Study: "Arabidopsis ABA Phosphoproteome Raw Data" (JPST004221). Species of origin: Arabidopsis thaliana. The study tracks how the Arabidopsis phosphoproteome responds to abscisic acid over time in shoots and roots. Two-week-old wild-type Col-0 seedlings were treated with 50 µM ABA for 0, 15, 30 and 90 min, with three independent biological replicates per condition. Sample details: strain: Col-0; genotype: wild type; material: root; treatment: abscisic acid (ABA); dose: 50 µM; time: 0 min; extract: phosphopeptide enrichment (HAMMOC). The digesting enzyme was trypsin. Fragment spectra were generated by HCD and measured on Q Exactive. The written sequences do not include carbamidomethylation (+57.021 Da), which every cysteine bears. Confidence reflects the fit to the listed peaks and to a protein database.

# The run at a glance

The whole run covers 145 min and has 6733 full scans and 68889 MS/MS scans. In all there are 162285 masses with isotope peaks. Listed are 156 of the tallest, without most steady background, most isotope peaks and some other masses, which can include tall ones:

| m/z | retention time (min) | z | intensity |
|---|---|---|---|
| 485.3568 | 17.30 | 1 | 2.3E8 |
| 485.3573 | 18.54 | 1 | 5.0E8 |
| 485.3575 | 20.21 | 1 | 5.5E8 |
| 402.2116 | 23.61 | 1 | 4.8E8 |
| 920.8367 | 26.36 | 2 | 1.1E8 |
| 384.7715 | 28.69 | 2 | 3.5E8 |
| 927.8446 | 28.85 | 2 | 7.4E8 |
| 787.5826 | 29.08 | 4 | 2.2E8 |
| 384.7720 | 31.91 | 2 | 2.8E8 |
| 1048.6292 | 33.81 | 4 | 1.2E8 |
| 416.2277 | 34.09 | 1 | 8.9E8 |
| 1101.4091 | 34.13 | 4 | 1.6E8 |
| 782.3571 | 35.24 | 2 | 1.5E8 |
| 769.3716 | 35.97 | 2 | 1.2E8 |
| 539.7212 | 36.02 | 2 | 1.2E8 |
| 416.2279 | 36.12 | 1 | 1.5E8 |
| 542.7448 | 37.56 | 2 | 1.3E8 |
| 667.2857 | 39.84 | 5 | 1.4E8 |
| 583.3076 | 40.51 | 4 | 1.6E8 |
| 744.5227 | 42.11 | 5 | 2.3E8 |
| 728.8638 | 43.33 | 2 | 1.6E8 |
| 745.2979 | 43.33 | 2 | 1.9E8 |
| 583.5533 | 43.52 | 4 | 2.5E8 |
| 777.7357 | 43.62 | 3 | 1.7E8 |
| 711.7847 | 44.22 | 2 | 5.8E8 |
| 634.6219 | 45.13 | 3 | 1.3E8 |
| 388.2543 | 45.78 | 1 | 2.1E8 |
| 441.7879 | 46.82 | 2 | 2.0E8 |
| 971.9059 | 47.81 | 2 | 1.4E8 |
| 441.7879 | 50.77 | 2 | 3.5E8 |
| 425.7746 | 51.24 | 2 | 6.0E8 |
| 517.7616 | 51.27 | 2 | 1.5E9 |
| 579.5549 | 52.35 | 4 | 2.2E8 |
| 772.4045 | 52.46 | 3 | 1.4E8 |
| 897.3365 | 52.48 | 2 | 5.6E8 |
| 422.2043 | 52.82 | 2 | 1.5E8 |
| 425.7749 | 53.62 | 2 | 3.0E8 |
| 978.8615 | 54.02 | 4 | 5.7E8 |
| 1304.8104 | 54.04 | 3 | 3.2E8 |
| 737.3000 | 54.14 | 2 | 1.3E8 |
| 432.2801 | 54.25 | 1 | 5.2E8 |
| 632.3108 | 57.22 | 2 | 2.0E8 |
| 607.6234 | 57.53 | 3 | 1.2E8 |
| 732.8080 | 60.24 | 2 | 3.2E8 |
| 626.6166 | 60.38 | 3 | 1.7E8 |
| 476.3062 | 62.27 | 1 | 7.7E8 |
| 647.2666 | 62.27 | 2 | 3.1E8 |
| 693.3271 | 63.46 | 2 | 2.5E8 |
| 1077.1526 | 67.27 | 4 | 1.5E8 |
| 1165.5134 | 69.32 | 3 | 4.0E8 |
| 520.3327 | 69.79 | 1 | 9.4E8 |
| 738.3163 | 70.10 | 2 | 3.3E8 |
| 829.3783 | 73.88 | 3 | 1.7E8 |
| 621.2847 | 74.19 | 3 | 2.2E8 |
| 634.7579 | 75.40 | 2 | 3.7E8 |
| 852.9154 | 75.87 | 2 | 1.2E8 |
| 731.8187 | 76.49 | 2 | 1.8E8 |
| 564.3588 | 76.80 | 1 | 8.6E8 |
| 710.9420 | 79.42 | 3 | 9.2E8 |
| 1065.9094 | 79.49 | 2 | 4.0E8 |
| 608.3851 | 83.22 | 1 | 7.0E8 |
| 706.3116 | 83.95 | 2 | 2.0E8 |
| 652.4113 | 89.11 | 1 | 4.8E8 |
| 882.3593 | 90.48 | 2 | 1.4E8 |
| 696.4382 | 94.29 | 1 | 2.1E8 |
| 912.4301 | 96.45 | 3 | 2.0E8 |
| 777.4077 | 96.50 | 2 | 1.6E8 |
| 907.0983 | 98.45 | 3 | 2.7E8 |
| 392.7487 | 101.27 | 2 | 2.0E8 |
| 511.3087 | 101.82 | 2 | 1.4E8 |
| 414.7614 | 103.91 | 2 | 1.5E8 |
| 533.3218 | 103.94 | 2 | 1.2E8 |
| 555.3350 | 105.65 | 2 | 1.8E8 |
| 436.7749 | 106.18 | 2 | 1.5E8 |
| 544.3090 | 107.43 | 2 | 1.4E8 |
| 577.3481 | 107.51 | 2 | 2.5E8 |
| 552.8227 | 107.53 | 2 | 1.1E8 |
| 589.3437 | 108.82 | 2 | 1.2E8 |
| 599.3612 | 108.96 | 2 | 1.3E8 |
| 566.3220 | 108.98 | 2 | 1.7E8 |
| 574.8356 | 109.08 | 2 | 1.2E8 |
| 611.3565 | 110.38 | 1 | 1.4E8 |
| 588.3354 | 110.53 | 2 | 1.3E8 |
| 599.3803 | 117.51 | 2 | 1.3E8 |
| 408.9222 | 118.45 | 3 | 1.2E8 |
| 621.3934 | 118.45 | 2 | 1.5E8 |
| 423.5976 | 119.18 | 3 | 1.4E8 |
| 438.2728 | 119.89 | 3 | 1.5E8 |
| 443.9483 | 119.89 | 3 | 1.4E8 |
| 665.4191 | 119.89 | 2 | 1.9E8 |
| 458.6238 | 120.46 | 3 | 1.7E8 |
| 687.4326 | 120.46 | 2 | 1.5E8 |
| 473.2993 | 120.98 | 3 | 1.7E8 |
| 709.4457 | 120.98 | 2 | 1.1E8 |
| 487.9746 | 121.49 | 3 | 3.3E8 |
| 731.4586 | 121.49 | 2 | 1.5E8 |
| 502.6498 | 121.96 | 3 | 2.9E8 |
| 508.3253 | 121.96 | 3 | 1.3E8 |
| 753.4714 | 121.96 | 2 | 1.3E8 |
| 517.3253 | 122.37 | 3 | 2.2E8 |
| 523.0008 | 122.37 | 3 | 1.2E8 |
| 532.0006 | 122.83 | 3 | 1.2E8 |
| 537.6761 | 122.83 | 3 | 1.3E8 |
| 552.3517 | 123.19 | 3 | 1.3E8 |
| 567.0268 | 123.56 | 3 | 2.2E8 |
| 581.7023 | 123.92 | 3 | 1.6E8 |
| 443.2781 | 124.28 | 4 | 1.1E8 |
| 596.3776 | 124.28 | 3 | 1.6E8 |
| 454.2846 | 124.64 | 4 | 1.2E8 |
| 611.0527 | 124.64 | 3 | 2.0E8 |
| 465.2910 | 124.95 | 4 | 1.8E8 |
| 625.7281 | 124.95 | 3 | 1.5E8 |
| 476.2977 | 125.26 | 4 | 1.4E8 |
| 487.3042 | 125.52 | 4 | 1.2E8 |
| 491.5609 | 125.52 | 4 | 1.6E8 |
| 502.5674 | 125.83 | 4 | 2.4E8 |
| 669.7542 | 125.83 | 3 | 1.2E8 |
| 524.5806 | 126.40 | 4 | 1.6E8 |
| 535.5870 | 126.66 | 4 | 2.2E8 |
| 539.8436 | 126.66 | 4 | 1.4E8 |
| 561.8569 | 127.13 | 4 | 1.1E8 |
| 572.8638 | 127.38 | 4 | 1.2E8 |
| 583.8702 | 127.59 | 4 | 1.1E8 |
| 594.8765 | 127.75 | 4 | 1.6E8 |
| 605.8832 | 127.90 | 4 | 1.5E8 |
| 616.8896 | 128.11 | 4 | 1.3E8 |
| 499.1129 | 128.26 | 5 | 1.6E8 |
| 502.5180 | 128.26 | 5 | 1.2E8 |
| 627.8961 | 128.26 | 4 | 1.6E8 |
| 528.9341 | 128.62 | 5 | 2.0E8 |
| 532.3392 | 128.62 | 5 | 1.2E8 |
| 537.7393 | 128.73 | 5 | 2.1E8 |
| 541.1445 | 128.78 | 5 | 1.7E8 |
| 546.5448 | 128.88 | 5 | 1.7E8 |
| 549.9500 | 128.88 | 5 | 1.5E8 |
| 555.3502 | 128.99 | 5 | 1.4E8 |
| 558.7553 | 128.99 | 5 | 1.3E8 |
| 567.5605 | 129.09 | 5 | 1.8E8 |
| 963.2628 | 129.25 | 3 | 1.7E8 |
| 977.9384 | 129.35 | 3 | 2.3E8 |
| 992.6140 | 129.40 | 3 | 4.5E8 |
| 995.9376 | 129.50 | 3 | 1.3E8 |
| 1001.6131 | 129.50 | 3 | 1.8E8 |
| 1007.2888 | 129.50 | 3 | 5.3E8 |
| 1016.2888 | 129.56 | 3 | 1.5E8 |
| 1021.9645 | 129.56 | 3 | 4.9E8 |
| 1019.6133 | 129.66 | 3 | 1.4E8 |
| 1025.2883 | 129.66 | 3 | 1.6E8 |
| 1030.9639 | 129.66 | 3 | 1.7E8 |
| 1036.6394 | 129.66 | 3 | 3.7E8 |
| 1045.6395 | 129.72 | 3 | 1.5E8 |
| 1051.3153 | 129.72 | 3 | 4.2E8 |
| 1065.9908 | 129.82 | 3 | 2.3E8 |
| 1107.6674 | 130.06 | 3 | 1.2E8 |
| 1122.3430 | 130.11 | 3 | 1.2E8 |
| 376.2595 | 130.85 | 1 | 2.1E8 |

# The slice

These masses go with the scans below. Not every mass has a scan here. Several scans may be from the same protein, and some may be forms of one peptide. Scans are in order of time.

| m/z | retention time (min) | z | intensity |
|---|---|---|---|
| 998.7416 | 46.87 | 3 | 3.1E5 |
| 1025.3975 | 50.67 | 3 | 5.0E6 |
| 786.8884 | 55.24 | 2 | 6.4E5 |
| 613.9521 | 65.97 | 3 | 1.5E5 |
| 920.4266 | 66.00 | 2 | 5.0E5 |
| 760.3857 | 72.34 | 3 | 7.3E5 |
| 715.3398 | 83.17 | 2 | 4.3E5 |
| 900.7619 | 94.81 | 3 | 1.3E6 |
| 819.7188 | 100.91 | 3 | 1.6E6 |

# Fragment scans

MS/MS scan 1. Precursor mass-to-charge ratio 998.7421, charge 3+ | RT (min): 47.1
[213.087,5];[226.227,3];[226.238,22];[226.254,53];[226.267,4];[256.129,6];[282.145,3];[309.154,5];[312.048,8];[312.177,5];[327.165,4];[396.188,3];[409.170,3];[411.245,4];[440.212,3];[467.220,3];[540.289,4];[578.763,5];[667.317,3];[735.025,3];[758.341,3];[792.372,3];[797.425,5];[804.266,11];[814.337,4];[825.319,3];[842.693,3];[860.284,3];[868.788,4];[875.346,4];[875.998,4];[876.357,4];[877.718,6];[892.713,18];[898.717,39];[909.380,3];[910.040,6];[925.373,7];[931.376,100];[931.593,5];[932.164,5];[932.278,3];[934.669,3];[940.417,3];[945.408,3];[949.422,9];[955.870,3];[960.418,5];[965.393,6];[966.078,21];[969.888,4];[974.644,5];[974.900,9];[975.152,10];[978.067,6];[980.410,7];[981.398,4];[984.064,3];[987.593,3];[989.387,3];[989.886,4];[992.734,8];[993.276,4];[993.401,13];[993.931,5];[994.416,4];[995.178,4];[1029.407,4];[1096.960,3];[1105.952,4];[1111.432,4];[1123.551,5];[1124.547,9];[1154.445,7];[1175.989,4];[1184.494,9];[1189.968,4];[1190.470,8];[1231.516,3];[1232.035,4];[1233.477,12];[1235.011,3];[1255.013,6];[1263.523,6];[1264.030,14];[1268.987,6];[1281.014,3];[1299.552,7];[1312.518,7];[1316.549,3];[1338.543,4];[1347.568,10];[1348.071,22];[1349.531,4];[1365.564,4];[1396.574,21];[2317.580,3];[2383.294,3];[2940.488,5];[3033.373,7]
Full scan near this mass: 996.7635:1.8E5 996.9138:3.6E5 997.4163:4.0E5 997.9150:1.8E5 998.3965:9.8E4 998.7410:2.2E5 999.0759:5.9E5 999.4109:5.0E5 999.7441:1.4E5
Peak identities:
y2: 312.177
y3: 411.245
y4: 540.289
y6: 797.425
y9^2: 578.763
y15^2: 955.870
y16^2: 1029.407
y18^2: 1154.445
y19^2: 1189.968
y20^2: 1233.477
y21^2: 1268.987
y22^2: 1312.518
y24^2: 1396.574
y24^3: 931.376
y16-98^2: 980.410
y20-98^2: 1184.494
y22-98^2: 1263.523
y24-98^2: 1347.568
b3-18: 282.145
b5-18: 440.212
precursor-98^3: 966.078
precursor-18^3: 992.734
int PAS: 256.129
int PASA: 327.165
int SASY: 409.170
y19^2+i: 1190.470
y22-98^2+i: 1264.030
y24-98^2+i: 1348.071
Top candidate: TTPASASASYFHTM[Oxidation]SS[Phospho]DDEDEKEVHR
Confidence: 0.45
Runners-up: TTPASASASYFHTM[Oxidation]S[Phospho]SDDEDEKEVHR, probability 0.40; TTPASASASYFHT[Phospho]M[Oxidation]SSDDEDEKEVHR, probability 0.15
Localization is not certain.

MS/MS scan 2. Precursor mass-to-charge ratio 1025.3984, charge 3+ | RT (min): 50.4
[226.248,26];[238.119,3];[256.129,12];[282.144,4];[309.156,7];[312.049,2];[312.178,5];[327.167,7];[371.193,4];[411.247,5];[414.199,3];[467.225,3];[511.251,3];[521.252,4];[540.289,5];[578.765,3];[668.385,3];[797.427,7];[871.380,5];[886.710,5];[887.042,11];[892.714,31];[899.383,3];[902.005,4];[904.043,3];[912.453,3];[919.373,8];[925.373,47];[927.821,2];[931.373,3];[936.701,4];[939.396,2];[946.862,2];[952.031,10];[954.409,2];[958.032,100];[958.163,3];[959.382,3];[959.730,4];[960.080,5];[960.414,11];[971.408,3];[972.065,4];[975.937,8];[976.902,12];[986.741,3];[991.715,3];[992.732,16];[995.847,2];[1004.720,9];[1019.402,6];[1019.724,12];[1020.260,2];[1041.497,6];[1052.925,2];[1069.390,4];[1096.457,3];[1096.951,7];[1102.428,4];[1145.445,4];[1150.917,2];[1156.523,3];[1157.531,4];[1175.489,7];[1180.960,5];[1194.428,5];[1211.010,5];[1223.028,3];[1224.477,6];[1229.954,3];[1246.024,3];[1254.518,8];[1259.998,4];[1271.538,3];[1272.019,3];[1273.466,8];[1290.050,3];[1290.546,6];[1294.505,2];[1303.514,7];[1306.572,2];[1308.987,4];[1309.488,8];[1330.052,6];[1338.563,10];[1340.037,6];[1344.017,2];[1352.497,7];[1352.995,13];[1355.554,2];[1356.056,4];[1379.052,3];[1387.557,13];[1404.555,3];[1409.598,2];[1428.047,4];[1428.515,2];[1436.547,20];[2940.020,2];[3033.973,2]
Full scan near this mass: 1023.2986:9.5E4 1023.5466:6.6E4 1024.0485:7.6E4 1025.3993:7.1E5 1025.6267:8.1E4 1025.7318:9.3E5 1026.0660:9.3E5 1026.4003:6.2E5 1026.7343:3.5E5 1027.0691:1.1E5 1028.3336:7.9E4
Peak identities:
y2: 312.178
y3: 411.247
y4: 540.289
y5: 668.385
y6: 797.427
y7: 912.453
y8: 1041.497
y8^2: 521.252
y9: 1156.523
y9^2: 578.765
y15^2: 995.847
y16^2: 1069.390
y17^2: 1150.917
y18^2: 1194.428
y19^2: 1229.954
y20^2: 1273.466
y21^2: 1308.987
y22^2: 1352.497
y24^2: 1436.547
y24^3: 958.032
y25^3: 991.715
b4: 371.193
y10-17: 1254.518
y15-98^2: 946.862
y18-98^2: 1145.445
y19-98^2: 1180.960
y20-98^2: 1224.477
y21-98^2: 1259.998
y22-98^2: 1303.514
y24-98^2: 1387.557
b3-18: 282.144
b6-18: 511.251
precursor-98^3: 992.732
precursor-18^3: 1019.402
precursor-17^3: 1019.724
int PAS-18: 238.119
int PAS: 256.129
int PASA: 327.167
int PASAS: 414.199
y9+i: 1157.531
y21^2+i: 1309.488
y22^2+i: 1352.995
Top candidate: TTPASASASYFHTM[Oxidation]S[Phospho]S[Phospho]DDEDEKEVHR
Confidence: 0.50
Runners-up: TTPASASASYFHT[Phospho]M[Oxidation]SS[Phospho]DDEDEKEVHR, probability 0.25; TTPASASASYFHT[Phospho]M[Oxidation]S[Phospho]SDDEDEKEVHR, probability 0.20
Localization is not certain.

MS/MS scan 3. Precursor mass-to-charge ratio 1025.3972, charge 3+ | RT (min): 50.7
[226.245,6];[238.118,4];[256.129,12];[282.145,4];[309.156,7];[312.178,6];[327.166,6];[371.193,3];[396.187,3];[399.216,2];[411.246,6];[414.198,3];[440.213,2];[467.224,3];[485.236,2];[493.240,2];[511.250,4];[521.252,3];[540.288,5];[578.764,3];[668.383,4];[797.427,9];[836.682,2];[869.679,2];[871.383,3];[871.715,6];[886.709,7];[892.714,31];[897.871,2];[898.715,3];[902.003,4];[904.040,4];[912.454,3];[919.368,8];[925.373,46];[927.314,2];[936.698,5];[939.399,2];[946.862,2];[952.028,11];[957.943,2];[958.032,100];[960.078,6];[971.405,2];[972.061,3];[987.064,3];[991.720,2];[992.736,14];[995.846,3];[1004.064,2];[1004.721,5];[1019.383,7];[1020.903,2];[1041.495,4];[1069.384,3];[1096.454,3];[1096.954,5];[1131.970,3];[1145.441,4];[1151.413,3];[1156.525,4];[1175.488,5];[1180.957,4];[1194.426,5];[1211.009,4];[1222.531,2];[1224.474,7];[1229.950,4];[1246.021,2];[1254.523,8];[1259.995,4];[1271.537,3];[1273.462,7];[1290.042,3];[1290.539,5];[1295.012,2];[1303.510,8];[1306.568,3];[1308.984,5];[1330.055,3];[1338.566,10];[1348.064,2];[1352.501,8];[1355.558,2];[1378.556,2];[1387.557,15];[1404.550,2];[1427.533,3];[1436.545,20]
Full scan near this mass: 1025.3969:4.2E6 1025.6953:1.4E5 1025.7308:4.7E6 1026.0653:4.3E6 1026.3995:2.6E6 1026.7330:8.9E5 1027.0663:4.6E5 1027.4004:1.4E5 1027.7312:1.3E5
Peak identities:
y2: 312.178
y3: 411.246
y4: 540.288
y5: 668.383
y6: 797.427
y6^2: 399.216
y7: 912.454
y8: 1041.495
y8^2: 521.252
y9: 1156.525
y9^2: 578.764
y14^2: 927.314
y15^2: 995.846
y16^2: 1069.384
y18^2: 1194.426
y19^2: 1229.950
y20^2: 1273.462
y21^2: 1308.984
y22^2: 1352.501
y24^2: 1436.545
y24^3: 958.032
y25^3: 991.720
b4: 371.193
y10-17: 1254.523
y15-98^2: 946.862
y18-98^2: 1145.441
y19-98^2: 1180.957
y20-98^2: 1224.474
y21-98^2: 1259.995
y22-98^2: 1303.510
y24-98^2: 1387.557
y24-64^2: 1404.550
y24-18^2: 1427.533
b3-18: 282.145
b5-18: 440.213
b6-18: 511.250
precursor-98^3: 992.736
precursor-64^3: 1004.064
precursor-18^3: 1019.383
int PAS-18: 238.118
int PAS: 256.129
int PASA: 327.166
int PASAS: 414.198
int PASASA: 485.236
Top candidate: TTPASASASYFHTM[Oxidation]S[Phospho]S[Phospho]DDEDEKEVHR
Confidence: 0.40
Runners-up: TTPASASASYFHT[Phospho]M[Oxidation]S[Phospho]SDDEDEKEVHR, probability 0.30; TTPASASASYFHT[Phospho]M[Oxidation]SS[Phospho]DDEDEKEVHR, probability 0.30
Localization is not certain.

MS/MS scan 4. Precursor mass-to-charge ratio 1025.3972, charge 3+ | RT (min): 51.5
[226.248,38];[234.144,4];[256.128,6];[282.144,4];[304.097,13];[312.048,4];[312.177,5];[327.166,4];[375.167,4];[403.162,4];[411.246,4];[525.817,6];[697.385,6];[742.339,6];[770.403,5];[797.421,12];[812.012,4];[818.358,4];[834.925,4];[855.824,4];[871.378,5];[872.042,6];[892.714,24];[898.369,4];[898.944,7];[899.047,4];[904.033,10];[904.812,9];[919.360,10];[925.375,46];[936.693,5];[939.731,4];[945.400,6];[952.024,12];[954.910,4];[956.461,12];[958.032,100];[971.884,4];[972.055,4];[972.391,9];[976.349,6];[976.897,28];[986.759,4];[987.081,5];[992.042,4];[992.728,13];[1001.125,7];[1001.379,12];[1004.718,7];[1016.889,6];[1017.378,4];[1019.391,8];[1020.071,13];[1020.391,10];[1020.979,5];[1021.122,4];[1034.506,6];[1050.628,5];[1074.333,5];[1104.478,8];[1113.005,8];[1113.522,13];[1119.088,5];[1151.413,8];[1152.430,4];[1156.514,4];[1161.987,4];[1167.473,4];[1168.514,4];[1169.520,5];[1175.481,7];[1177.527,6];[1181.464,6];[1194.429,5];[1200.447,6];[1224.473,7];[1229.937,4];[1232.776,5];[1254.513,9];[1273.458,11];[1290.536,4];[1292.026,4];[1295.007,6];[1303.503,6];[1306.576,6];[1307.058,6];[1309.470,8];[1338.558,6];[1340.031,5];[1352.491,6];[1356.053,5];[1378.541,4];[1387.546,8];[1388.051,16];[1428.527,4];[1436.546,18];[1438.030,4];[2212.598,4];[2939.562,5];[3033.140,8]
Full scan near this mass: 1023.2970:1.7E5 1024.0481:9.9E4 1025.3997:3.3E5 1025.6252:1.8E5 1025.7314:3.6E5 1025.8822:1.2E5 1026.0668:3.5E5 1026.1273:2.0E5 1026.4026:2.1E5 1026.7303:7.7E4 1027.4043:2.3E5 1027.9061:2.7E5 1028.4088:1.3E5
Peak identities:
y2: 312.177
y3: 411.246
y6: 797.421
y9: 1156.514
y18^2: 1194.429
y19^2: 1229.937
y20^2: 1273.458
y22^2: 1352.491
y24^2: 1436.546
y24^3: 958.032
y10-17: 1254.513
y16-98^2: 1020.391
y20-98^2: 1224.473
y22-98^2: 1303.503
y24-98^2: 1387.546
b3-18: 282.144
precursor-98^3: 992.728
precursor-18^3: 1019.391
y24-98^2+i: 1388.051
Top candidate: TTPASASASYFHTM[Oxidation]S[Phospho]S[Phospho]DDEDEKEVHR
Confidence: 0.35
Runners-up: TTPASASASYFHT[Phospho]M[Oxidation]SS[Phospho]DDEDEKEVHR, probability 0.25; TTPASASASYFHT[Phospho]M[Oxidation]S[Phospho]SDDEDEKEVHR, probability 0.20
Localization is not certain.

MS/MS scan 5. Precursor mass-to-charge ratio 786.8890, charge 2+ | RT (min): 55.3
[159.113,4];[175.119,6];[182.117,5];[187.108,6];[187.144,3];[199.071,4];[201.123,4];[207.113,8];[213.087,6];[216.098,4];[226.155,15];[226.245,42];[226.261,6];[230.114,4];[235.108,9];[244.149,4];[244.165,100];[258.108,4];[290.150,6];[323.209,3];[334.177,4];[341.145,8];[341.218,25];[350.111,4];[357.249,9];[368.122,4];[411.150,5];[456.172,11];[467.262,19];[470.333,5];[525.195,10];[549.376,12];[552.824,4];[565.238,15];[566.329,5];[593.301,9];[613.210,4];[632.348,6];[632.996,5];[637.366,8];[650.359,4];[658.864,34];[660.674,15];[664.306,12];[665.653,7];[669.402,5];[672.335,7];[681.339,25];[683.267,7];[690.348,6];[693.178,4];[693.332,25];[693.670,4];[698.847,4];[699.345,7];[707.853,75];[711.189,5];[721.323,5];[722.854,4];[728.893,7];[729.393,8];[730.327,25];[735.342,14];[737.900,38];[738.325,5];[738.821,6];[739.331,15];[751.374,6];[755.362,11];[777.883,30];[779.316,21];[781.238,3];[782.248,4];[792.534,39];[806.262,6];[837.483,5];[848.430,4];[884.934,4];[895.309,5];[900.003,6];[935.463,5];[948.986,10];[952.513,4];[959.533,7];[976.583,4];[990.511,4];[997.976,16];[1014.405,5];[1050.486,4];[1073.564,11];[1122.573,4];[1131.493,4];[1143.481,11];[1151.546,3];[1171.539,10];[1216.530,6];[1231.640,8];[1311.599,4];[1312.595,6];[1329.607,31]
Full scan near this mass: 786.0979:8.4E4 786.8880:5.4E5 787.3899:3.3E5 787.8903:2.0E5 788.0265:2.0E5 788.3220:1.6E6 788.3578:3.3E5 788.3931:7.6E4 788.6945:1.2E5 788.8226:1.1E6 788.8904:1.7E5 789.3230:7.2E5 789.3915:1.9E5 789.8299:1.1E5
Peak identities:
y2: 244.165
y3: 357.249
y4: 470.333
y7: 792.534
y8: 959.533
y12^2: 707.853
y13^2: 751.374
b7: 781.238
b11: 1216.530
b12: 1329.607
y2-18: 226.155
y9-98: 976.583
y10-98^2: 552.824
y10-17^2: 593.301
y12-98^2: 658.864
y12-18^2: 698.847
y12-17^2: 699.345
b7-98: 683.267
b12-98: 1231.640
b12-18: 1311.599
precursor-98^2: 737.900
precursor-18^2: 777.883
int PD: 213.087
int PPK: 323.209
int PDQ: 341.145
int PDQD: 456.172
int PPKLL: 549.376
b12-18+i: 1312.595
Top candidate: ASPDQDS[Phospho]PPKLLPK
Confidence: 0.99

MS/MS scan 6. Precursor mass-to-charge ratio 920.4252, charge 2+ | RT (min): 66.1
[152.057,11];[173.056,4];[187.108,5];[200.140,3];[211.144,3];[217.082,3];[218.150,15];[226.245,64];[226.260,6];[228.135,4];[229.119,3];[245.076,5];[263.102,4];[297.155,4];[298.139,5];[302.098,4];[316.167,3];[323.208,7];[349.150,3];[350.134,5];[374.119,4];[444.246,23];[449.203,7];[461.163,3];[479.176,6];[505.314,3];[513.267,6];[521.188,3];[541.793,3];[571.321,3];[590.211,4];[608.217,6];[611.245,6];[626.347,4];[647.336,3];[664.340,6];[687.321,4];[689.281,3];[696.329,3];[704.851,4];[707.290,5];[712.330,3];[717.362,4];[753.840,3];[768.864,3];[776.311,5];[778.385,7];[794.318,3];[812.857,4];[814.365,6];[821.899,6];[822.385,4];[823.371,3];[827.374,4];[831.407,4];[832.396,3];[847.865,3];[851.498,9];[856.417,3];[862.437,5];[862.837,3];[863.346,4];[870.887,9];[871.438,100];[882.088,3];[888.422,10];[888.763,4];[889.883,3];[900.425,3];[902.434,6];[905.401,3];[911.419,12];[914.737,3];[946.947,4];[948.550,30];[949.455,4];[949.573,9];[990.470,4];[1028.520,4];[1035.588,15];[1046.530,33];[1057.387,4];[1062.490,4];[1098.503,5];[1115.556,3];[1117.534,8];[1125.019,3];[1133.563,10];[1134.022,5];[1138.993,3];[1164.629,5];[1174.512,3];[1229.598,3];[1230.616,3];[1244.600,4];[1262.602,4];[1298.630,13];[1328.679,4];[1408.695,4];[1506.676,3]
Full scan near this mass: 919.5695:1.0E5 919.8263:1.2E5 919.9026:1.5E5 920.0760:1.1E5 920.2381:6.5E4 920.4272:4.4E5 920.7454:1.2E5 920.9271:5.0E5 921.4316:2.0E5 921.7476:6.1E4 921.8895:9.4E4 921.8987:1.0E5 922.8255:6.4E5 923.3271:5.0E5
Peak identities:
y2: 218.150
y4: 444.246
y5: 611.245
y9: 1046.530
y10: 1133.563
y11: 1262.602
y12^2: 696.329
y13: 1506.676
y13^2: 753.840
y14^2: 827.374
y15^2: 870.887
b2: 187.108
b4: 449.203
b6: 707.290
b7: 794.318
b11: 1229.598
y2-18: 200.140
y5-98: 513.267
y6-98: 626.347
y8-98: 851.498
y9-98: 948.550
y9-18: 1028.520
y10-98: 1035.588
y10-18: 1115.556
y11-98: 1164.629
y11-18: 1244.600
y12-98^2: 647.336
y12-18^2: 687.321
y13-98: 1408.695
y13-98^2: 704.851
y14-98^2: 778.385
y15-98^2: 821.899
b3-18: 316.167
b6-18: 689.281
b7-18: 776.311
b10-18: 1098.503
b12-98: 1298.630
precursor-98^2: 871.438
precursor-18^2: 911.419
int ES: 217.082
int DE: 245.076
int FD: 263.102
int PEA: 298.139
int PPK: 323.208
int SFD: 350.134
int DEE: 374.119
int SFDE: 479.176
int FDEE: 521.188
Top candidate: VSFDEESPPKLS[Phospho]PEAK
Confidence: 0.99

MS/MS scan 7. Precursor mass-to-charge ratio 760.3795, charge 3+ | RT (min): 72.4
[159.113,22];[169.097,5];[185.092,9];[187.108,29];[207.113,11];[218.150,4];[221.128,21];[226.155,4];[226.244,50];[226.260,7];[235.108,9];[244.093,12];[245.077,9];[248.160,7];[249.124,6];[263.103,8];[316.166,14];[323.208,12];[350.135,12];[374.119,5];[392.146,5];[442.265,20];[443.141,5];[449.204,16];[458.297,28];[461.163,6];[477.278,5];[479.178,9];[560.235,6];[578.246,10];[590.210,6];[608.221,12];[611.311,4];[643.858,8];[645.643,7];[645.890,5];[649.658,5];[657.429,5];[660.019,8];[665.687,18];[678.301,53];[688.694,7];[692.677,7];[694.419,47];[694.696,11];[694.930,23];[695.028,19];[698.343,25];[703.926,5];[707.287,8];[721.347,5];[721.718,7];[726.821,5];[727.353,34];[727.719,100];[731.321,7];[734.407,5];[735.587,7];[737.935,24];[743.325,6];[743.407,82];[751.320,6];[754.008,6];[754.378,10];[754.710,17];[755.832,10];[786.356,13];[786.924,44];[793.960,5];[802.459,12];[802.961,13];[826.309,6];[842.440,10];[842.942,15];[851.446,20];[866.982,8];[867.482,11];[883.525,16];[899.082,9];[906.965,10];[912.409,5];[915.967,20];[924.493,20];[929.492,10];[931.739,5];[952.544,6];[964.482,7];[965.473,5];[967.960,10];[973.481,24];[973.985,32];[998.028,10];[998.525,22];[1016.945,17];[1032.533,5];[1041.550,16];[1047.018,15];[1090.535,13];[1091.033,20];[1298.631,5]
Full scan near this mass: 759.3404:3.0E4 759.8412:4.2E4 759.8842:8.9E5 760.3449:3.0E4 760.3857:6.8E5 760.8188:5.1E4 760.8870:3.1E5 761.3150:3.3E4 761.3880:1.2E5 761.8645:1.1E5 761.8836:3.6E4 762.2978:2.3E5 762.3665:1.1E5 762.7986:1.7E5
Against scan 6, the neutral mass is about 439.28 Da heavier. The peaks in common include scan 6's b2, b4 and b6. Moved by the same mass, divided by the ion's charge: that scan's y2 to 657.429 (y6 here), y4 to 883.525 (y8 here), y12^2 to 915.967 (y16^2 here), y13^2 to 973.481 (y17^2 here), y14^2 to 1047.018 (y18^2 here).
Peak identities:
y2: 248.160
y4: 458.297
y6: 657.429
y8: 883.525
y8^2: 442.265
y13^2: 743.407
y14^2: 786.924
y15^2: 851.446
y16^2: 915.967
y17^2: 973.481
y18^2: 1047.018
y19^2: 1090.535
y19^3: 727.353
b2: 187.108
b4: 449.204
b5: 578.246
b6: 707.287
y9-98: 952.544
y12-98^2: 645.890
y13-98^2: 694.419
y13-18^2: 734.407
y14-98^2: 737.935
y15-98^2: 802.459
y15-18^2: 842.440
y16-98^2: 866.982
y16-18^2: 906.965
y17-98^2: 924.493
y17-18^2: 964.482
y18-98^2: 998.028
y19-98^2: 1041.550
b2-18: 169.097
b3-18: 316.166
b5-18: 560.235
b12-98: 1298.631
b13-98^2: 698.343
a2: 159.113
precursor-98^3: 727.719
precursor-18^3: 754.378
precursor-17^3: 754.710
int SP: 185.092
int SF-28: 207.113
int PK: 226.155
int SF: 235.108
int DE: 245.077
int FD: 263.103
int PPK: 323.208
int SFD: 350.135
int DEE: 374.119
int FDE: 392.146
int SFDE: 479.178
y15-98^2+i: 802.961
y15-18^2+i: 842.942
y16-98^2+i: 867.482
y17^2+i: 973.985
y18-98^2+i: 998.525
y19^2+i: 1091.033
Top candidate: VSFDEESPPKLS[Phospho]PEAKPLTK
Confidence: 0.99

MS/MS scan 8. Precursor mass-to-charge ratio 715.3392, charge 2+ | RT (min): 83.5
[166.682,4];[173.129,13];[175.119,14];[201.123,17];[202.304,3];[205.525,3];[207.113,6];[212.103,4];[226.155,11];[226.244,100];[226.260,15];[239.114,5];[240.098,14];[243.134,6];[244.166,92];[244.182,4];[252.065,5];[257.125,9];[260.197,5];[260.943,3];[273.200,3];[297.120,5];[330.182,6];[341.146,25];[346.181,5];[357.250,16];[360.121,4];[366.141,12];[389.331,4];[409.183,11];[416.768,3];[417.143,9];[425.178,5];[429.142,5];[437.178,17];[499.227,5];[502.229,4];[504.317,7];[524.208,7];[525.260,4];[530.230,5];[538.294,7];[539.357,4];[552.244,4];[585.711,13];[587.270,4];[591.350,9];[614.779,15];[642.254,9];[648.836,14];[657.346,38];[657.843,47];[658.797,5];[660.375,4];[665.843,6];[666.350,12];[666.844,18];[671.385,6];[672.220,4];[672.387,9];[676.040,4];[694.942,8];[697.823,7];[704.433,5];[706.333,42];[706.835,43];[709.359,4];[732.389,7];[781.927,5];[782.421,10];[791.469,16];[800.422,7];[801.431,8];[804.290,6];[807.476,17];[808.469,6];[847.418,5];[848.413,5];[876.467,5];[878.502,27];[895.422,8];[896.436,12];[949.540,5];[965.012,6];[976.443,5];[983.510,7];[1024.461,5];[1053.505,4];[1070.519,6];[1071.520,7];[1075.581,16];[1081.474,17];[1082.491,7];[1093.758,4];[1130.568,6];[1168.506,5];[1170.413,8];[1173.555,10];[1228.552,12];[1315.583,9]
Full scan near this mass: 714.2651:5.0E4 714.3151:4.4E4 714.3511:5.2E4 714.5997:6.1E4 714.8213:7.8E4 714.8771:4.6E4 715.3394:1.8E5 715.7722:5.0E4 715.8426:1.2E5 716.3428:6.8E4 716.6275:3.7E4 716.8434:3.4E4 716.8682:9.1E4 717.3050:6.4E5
Peak identities:
y2: 244.166
y3: 357.250
y4: 504.317
y5: 591.350
y6: 704.433
y7: 791.469
y8: 878.502
y9: 949.540
y11: 1173.555
b2: 257.125
y2-18: 226.155
y11-98: 1075.581
y11-98^2: 538.294
b2-18: 239.114
b2-17: 240.098
b3-17: 297.120
b11-18: 1168.506
precursor-98^2: 666.350
precursor-18^2: 706.333
precursor-18^2+i: 706.835
Top candidate: QQGS[Phospho]ASSLSFLPK
Confidence: 0.99

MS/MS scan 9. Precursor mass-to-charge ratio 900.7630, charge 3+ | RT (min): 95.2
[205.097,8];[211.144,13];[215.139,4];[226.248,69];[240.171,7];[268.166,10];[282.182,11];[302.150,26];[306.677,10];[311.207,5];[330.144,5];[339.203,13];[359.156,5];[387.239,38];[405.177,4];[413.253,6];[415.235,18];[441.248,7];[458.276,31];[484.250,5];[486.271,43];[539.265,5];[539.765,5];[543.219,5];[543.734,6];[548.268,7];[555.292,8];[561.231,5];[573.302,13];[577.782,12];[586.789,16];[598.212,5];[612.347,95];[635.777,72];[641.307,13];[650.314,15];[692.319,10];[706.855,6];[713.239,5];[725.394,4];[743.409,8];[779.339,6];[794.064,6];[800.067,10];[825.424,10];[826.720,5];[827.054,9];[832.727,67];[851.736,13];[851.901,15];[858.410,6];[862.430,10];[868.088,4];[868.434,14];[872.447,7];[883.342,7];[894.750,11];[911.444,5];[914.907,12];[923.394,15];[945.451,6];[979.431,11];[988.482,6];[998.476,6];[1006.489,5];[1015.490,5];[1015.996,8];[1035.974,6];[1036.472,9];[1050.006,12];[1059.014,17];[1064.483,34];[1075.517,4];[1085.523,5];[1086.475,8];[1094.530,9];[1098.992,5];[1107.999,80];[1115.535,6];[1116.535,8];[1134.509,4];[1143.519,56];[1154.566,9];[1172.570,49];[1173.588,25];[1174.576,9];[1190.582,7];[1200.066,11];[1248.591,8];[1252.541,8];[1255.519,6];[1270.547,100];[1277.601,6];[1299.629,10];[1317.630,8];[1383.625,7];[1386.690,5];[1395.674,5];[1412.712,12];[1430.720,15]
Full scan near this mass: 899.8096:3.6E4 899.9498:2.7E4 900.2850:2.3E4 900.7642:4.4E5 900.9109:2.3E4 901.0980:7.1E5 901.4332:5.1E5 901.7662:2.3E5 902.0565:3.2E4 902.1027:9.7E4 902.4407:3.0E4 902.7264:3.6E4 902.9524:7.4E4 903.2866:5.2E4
Peak identities:
y5: 612.347
y5^2: 306.677
y6: 779.339
y8: 923.394
y9^2: 543.734
y11: 1270.547
y11^2: 635.777
y12: 1383.625
y12^2: 692.319
y16^2: 914.907
y17^2: 979.431
y18^2: 1035.974
y19^2: 1064.483
y20^2: 1107.999
y21^2: 1143.519
y22^2: 1200.066
y23^2: 1248.591
y23^3: 832.727
y24^3: 851.736
b2: 205.097
b3: 302.150
b4: 415.235
b5: 486.271
b6: 573.302
b8: 743.409
b9: 872.447
b11: 1115.535
b13: 1317.630
b14: 1430.720
y8-98: 825.424
y9-98: 988.482
y10-98: 1075.517
y11-98: 1172.570
y11-18: 1252.541
y11-98^2: 586.789
y13-98: 1386.690
y19-98^2: 1015.490
y20-98^2: 1059.014
y20-18^2: 1098.992
y21-98^2: 1094.530
y21-18^2: 1134.509
b6-18: 555.292
b8-18: 725.394
b13-18: 1299.629
b14-18: 1412.712
a4: 387.239
a5: 458.276
precursor-98^3: 868.088
precursor-18^3: 894.750
int PL: 211.144
int TL: 215.139
int GPL: 268.166
int PLA: 282.182
int GPLA: 339.203
int PSYG: 405.177
y19-98^2+i: 1015.996
y18^2+i: 1036.472
b11+i: 1116.535
Top candidate: FGPLASGLENETTLPSYGSS[Phospho]PPRDK
Confidence: 0.85

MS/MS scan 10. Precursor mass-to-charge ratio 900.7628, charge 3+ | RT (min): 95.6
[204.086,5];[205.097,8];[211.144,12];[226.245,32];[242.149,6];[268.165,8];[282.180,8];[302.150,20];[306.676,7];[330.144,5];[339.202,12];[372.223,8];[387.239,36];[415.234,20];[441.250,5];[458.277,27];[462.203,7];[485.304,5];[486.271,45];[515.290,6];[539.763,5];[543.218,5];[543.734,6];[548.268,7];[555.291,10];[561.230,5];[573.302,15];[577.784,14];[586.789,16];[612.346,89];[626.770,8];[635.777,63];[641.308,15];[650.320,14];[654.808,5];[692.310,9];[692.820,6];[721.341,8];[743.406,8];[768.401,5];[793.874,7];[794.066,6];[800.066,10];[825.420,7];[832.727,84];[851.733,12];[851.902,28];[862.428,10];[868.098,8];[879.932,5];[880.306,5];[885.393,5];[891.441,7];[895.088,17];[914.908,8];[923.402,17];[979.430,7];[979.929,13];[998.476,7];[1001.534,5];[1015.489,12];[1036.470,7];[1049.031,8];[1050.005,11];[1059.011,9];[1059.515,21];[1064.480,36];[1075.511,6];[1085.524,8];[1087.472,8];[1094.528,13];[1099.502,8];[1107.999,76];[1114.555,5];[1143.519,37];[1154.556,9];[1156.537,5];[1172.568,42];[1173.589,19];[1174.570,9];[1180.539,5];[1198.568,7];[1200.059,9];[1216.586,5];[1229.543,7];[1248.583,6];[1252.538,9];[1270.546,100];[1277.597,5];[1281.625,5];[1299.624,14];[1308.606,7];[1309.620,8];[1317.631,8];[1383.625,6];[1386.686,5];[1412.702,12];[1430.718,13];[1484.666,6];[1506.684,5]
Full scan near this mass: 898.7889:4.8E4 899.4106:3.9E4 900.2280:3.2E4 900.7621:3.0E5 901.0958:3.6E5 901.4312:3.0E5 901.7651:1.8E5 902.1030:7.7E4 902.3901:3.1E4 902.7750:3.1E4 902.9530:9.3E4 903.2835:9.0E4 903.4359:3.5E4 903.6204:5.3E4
The same precursor as scan 9 and at about the same time. Recurring here: scan 9's y17^2, y19^2, y20^2, y21^2, y22^2, y23^2, y23^3 and y24^3.
Peak identities:
y4: 515.290
y5: 612.346
y5^2: 306.676
y8: 923.402
y8^2: 462.203
y9^2: 543.734
y11: 1270.546
y11^2: 635.777
y12: 1383.625
y13: 1484.666
y16^2: 914.908
y17^2: 979.430
y19^2: 1064.480
y20^2: 1107.999
y21^2: 1143.519
y22^2: 1200.059
y23^2: 1248.583
y23^3: 832.727
y24^3: 851.733
b2: 205.097
b3: 302.150
b4: 415.234
b5: 486.271
b6: 573.302
b8: 743.406
b12: 1216.586
b13: 1317.631
b14: 1430.718
y7-98: 768.401
y8-98: 825.420
y10-98: 1075.511
y11-98: 1172.568
y11-18: 1252.538
y11-98^2: 586.789
y11-18^2: 626.770
y19-98^2: 1015.489
y20-98^2: 1059.011
y21-98^2: 1094.528
b6-18: 555.291
b12-18: 1198.568
b13-18: 1299.624
b14-18: 1412.702
a4: 387.239
a5: 458.277
precursor-98^3: 868.098
precursor-17^3: 895.088
int PL: 211.144
int GPL: 268.165
int PLA: 282.180
int GPLA: 339.202
y17^2+i: 979.929
y20-98^2+i: 1059.515
Top candidate: FGPLASGLENETTLPSYGSS[Phospho]PPRDK
Confidence: 0.75
Runners-up: FGPLASGLENETTLPSYGS[Phospho]SPPRDK, probability 0.15
Localization is not certain.

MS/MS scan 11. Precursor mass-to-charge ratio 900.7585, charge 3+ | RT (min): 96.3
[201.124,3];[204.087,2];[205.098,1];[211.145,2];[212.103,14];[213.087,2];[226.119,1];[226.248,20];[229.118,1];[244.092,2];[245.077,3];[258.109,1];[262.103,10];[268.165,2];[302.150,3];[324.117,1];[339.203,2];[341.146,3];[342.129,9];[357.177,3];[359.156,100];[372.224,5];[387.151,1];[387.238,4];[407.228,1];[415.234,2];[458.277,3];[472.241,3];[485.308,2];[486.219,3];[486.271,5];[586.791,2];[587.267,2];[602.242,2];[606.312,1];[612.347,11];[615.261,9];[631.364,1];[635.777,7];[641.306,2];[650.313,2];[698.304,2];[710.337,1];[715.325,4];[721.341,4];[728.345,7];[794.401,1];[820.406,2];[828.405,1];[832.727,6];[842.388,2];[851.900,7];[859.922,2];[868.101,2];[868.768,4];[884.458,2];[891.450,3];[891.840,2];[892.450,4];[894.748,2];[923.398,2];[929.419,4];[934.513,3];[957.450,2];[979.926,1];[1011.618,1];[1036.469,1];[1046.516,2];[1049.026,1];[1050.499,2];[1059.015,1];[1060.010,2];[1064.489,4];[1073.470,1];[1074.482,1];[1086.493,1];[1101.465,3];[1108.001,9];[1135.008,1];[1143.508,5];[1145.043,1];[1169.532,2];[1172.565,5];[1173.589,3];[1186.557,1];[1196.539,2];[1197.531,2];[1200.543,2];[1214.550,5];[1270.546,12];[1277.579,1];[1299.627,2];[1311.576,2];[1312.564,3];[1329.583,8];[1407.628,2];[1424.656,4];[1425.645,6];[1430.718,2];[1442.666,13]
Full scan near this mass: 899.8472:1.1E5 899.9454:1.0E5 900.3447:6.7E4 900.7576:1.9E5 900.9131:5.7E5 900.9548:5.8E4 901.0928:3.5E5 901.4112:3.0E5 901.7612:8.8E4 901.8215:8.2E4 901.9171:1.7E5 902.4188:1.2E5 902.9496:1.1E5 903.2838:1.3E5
Same precursor as scan 9. Shared peaks include that scan's y5, y8, y11, y11^2, y19^2, y20^2, y21^2 and y23^3.
Peak identities:
y5: 612.347
y8: 923.398
y11: 1270.546
y11^2: 635.777
y19^2: 1064.489
y20^2: 1108.001
y21^2: 1143.508
y23^3: 832.727
b2: 205.098
b3: 302.150
b4: 415.234
b5: 486.271
b14: 1430.718
b24^2: 1277.579
y11-98: 1172.565
y11-98^2: 586.791
y20-98^2: 1059.015
y21-17^2: 1135.008
b13-18: 1299.627
a4: 387.238
a5: 458.277
precursor-98^3: 868.101
precursor-18^3: 894.748
Top candidate: FGPLASGLENETTLPSYGSS[Phospho]PPRDK
Confidence: 0.75
Runners-up: FGPLASGLENETTLPSYGS[Phospho]SPPRDK, probability 0.10
Localization is not certain.
Further peaks fit a co-eluting peptide: DLQEEINSGDIDIPNE/2 at m/z 900.91, with b2 229.118, y2 262.103, b3 357.177, y3 359.156, y4 472.241, b4 486.219, y5 587.267, b5 615.261, b6 728.345, b7 842.388, b8 929.419, y10 1073.470, b10 1101.465, y11 1186.557, b11 1214.550, b12 1329.583, b13 1442.666

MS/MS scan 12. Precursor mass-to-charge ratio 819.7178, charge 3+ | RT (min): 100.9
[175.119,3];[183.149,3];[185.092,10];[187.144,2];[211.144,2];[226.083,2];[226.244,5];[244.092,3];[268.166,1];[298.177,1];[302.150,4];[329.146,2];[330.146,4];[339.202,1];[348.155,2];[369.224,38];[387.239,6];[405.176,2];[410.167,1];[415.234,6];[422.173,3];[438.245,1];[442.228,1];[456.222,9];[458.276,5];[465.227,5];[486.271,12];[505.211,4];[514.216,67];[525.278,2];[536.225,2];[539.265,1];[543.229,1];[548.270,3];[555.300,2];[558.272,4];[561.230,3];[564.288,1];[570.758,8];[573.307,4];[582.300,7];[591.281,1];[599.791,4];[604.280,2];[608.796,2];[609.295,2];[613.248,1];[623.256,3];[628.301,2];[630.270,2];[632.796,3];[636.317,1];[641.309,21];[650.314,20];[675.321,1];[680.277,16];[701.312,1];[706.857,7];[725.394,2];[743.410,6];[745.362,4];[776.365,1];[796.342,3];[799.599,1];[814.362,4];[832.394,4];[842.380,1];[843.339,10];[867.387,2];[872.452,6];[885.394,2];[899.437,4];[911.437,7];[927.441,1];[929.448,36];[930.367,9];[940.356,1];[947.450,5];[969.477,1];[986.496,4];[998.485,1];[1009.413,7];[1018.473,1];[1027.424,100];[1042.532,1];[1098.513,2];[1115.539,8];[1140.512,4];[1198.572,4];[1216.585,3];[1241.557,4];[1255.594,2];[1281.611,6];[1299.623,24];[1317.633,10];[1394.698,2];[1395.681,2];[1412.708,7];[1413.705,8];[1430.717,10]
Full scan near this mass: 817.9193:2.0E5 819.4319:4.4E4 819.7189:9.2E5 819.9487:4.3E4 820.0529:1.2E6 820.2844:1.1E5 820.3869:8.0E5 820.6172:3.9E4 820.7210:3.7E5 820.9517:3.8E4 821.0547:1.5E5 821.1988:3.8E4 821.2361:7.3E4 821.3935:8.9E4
Compared with scan 9, this peptide measures about 243.14 Da lighter. Shared peaks include that scan's b4, b5, b6, b8, b9, b11, b13 and b14. Shifted by that mass, divided by the ion's charge: that scan's y9^2 to 422.173 (y7^2 here), y11 to 1027.424 (y9 here), y11^2 to 514.216 (y9^2 here), y12 to 1140.512 (y10 here), y12^2 to 570.758 (y10^2 here).
Peak identities:
y1: 175.119
y3: 369.224
y4: 536.225
y5: 623.256
y6: 680.277
y7: 843.339
y7^2: 422.173
y8: 930.367
y9: 1027.424
y9^2: 514.216
y10: 1140.512
y10^2: 570.758
y11: 1241.557
b3: 302.150
b4: 415.234
b5: 486.271
b6: 573.307
b8: 743.410
b9: 872.452
b10: 986.496
b11: 1115.539
b12: 1216.585
b13: 1317.633
b14: 1430.717
y4-98: 438.245
y5-98: 525.278
y6-98: 582.300
y7-98: 745.362
y8-98: 832.394
y9-98: 929.448
y9-18: 1009.413
y9-98^2: 465.227
y9-18^2: 505.211
y10-98: 1042.532
b8-18: 725.394
b10-17: 969.477
b11-17: 1098.513
b12-18: 1198.572
b13-18: 1299.623
b14-18: 1412.708
a4: 387.239
a5: 458.276
int PL-28: 183.149
int PS: 185.092
int PL: 211.144
int EN-18: 226.083
int EN: 244.092
int GPL: 268.166
int LPS: 298.177
int PSY-18: 330.146
int GPLA: 339.202
int PSY: 348.155
int PSYG: 405.176
b14-18+i: 1413.705
Top candidate: FGPLASGLENETTLPSYGSS[Phospho]PPR
Confidence: 0.98
Further peaks fit a co-eluting peptide: AEQLITDVLQEAEAGNTAGSGGGGGR/3 at m/z 820.07, with b3 329.146, b4 442.228, y8 604.280, y9 675.321, y10 776.365, y13 1018.473

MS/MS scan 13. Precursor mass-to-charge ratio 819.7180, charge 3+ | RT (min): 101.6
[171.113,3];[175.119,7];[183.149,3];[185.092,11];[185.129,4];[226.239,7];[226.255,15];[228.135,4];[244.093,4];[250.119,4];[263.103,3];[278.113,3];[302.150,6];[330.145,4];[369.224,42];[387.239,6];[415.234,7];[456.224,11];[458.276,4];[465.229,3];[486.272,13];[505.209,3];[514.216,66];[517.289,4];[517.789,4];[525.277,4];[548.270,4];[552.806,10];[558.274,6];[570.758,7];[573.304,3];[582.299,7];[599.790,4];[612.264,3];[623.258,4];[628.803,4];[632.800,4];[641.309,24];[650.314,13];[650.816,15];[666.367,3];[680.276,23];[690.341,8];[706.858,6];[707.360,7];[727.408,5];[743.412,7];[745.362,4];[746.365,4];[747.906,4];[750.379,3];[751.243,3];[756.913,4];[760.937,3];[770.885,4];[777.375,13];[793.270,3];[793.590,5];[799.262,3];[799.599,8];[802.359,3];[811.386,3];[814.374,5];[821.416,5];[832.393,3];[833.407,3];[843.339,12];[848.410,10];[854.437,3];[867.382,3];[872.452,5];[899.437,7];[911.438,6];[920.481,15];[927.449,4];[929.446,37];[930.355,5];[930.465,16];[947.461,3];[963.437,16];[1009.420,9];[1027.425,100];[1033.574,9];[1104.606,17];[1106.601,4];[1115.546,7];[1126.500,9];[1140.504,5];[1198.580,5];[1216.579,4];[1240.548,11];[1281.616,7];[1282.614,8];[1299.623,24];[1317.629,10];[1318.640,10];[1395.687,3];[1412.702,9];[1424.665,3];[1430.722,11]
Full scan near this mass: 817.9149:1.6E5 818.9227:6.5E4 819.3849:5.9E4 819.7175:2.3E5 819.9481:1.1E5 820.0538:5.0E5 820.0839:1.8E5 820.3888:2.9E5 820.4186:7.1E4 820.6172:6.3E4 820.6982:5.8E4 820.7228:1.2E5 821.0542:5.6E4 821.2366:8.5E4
Same precursor as scan 12. Shared peaks include scan 12's y3, y5, y6, y7, y9, y9^2, y10 and y10^2.
Peak identities:
y1: 175.119
y3: 369.224
y5: 623.258
y6: 680.276
y7: 843.339
y9: 1027.425
y9^2: 514.216
y10: 1140.504
y10^2: 570.758
b3: 302.150
b4: 415.234
b5: 486.272
b6: 573.304
b8: 743.412
b9: 872.452
b11: 1115.546
b12: 1216.579
b13: 1317.629
b14: 1430.722
y5-98: 525.277
y6-98: 582.299
y7-98: 745.362
y8-98: 832.393
y9-98: 929.446
y9-18: 1009.420
y9-98^2: 465.229
y9-18^2: 505.209
b9-18: 854.437
b12-18: 1198.580
b13-18: 1299.623
b14-18: 1412.702
a4: 387.239
a5: 458.276
int GL: 171.113
int PS: 185.092
int LA: 185.129
int EN: 244.093
b13+i: 1318.640
Top candidate: FGPLASGLENETTLPSYGSS[Phospho]PPR
Confidence: 0.85
Runners-up: FGPLASGLENETTLPSYGS[Phospho]SPPR, probability 0.15
Localization is not certain.

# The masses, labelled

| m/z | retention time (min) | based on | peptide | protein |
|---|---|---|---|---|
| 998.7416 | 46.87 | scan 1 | TTPASASASYFHTM[Oxidation]SS[Phospho]DDEDEKEVHR (site uncertain) | ISTL4 |
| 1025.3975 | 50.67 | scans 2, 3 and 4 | TTPASASASYFHTM[Oxidation]S[Phospho]S[Phospho]DDEDEKEVHR (site uncertain) | ISTL4 |
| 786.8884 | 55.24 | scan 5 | ASPDQDS[Phospho]PPKLLPK | ISTL4 |
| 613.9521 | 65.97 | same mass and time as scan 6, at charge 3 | VSFDEESPPKLS[Phospho]PEAK | ISTL4 |
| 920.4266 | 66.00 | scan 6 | VSFDEESPPKLS[Phospho]PEAK | ISTL4 |
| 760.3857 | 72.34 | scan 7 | VSFDEESPPKLS[Phospho]PEAKPLTK | ISTL4 |
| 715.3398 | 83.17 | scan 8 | QQGS[Phospho]ASSLSFLPK | ISTL4 |
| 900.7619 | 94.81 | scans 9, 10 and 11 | FGPLASGLENETTLPSYGSS[Phospho]PPRDK | ISTL4 |
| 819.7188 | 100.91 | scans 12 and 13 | FGPLASGLENETTLPSYGSS[Phospho]PPR | ISTL4 |

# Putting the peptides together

- Scans 1, 2, 3, 5, 6, 7, 8, 9, 10, 11, 12 and 13: 7 peptides of Regulator of Vps4 activity in the MVB pathway protein (ISTL4, F4JNM2). These scans cover residues 679-703, 818-843, 877-896, 933-945 and 985-998 of its 1090 residues. Scan 4 may belong here too.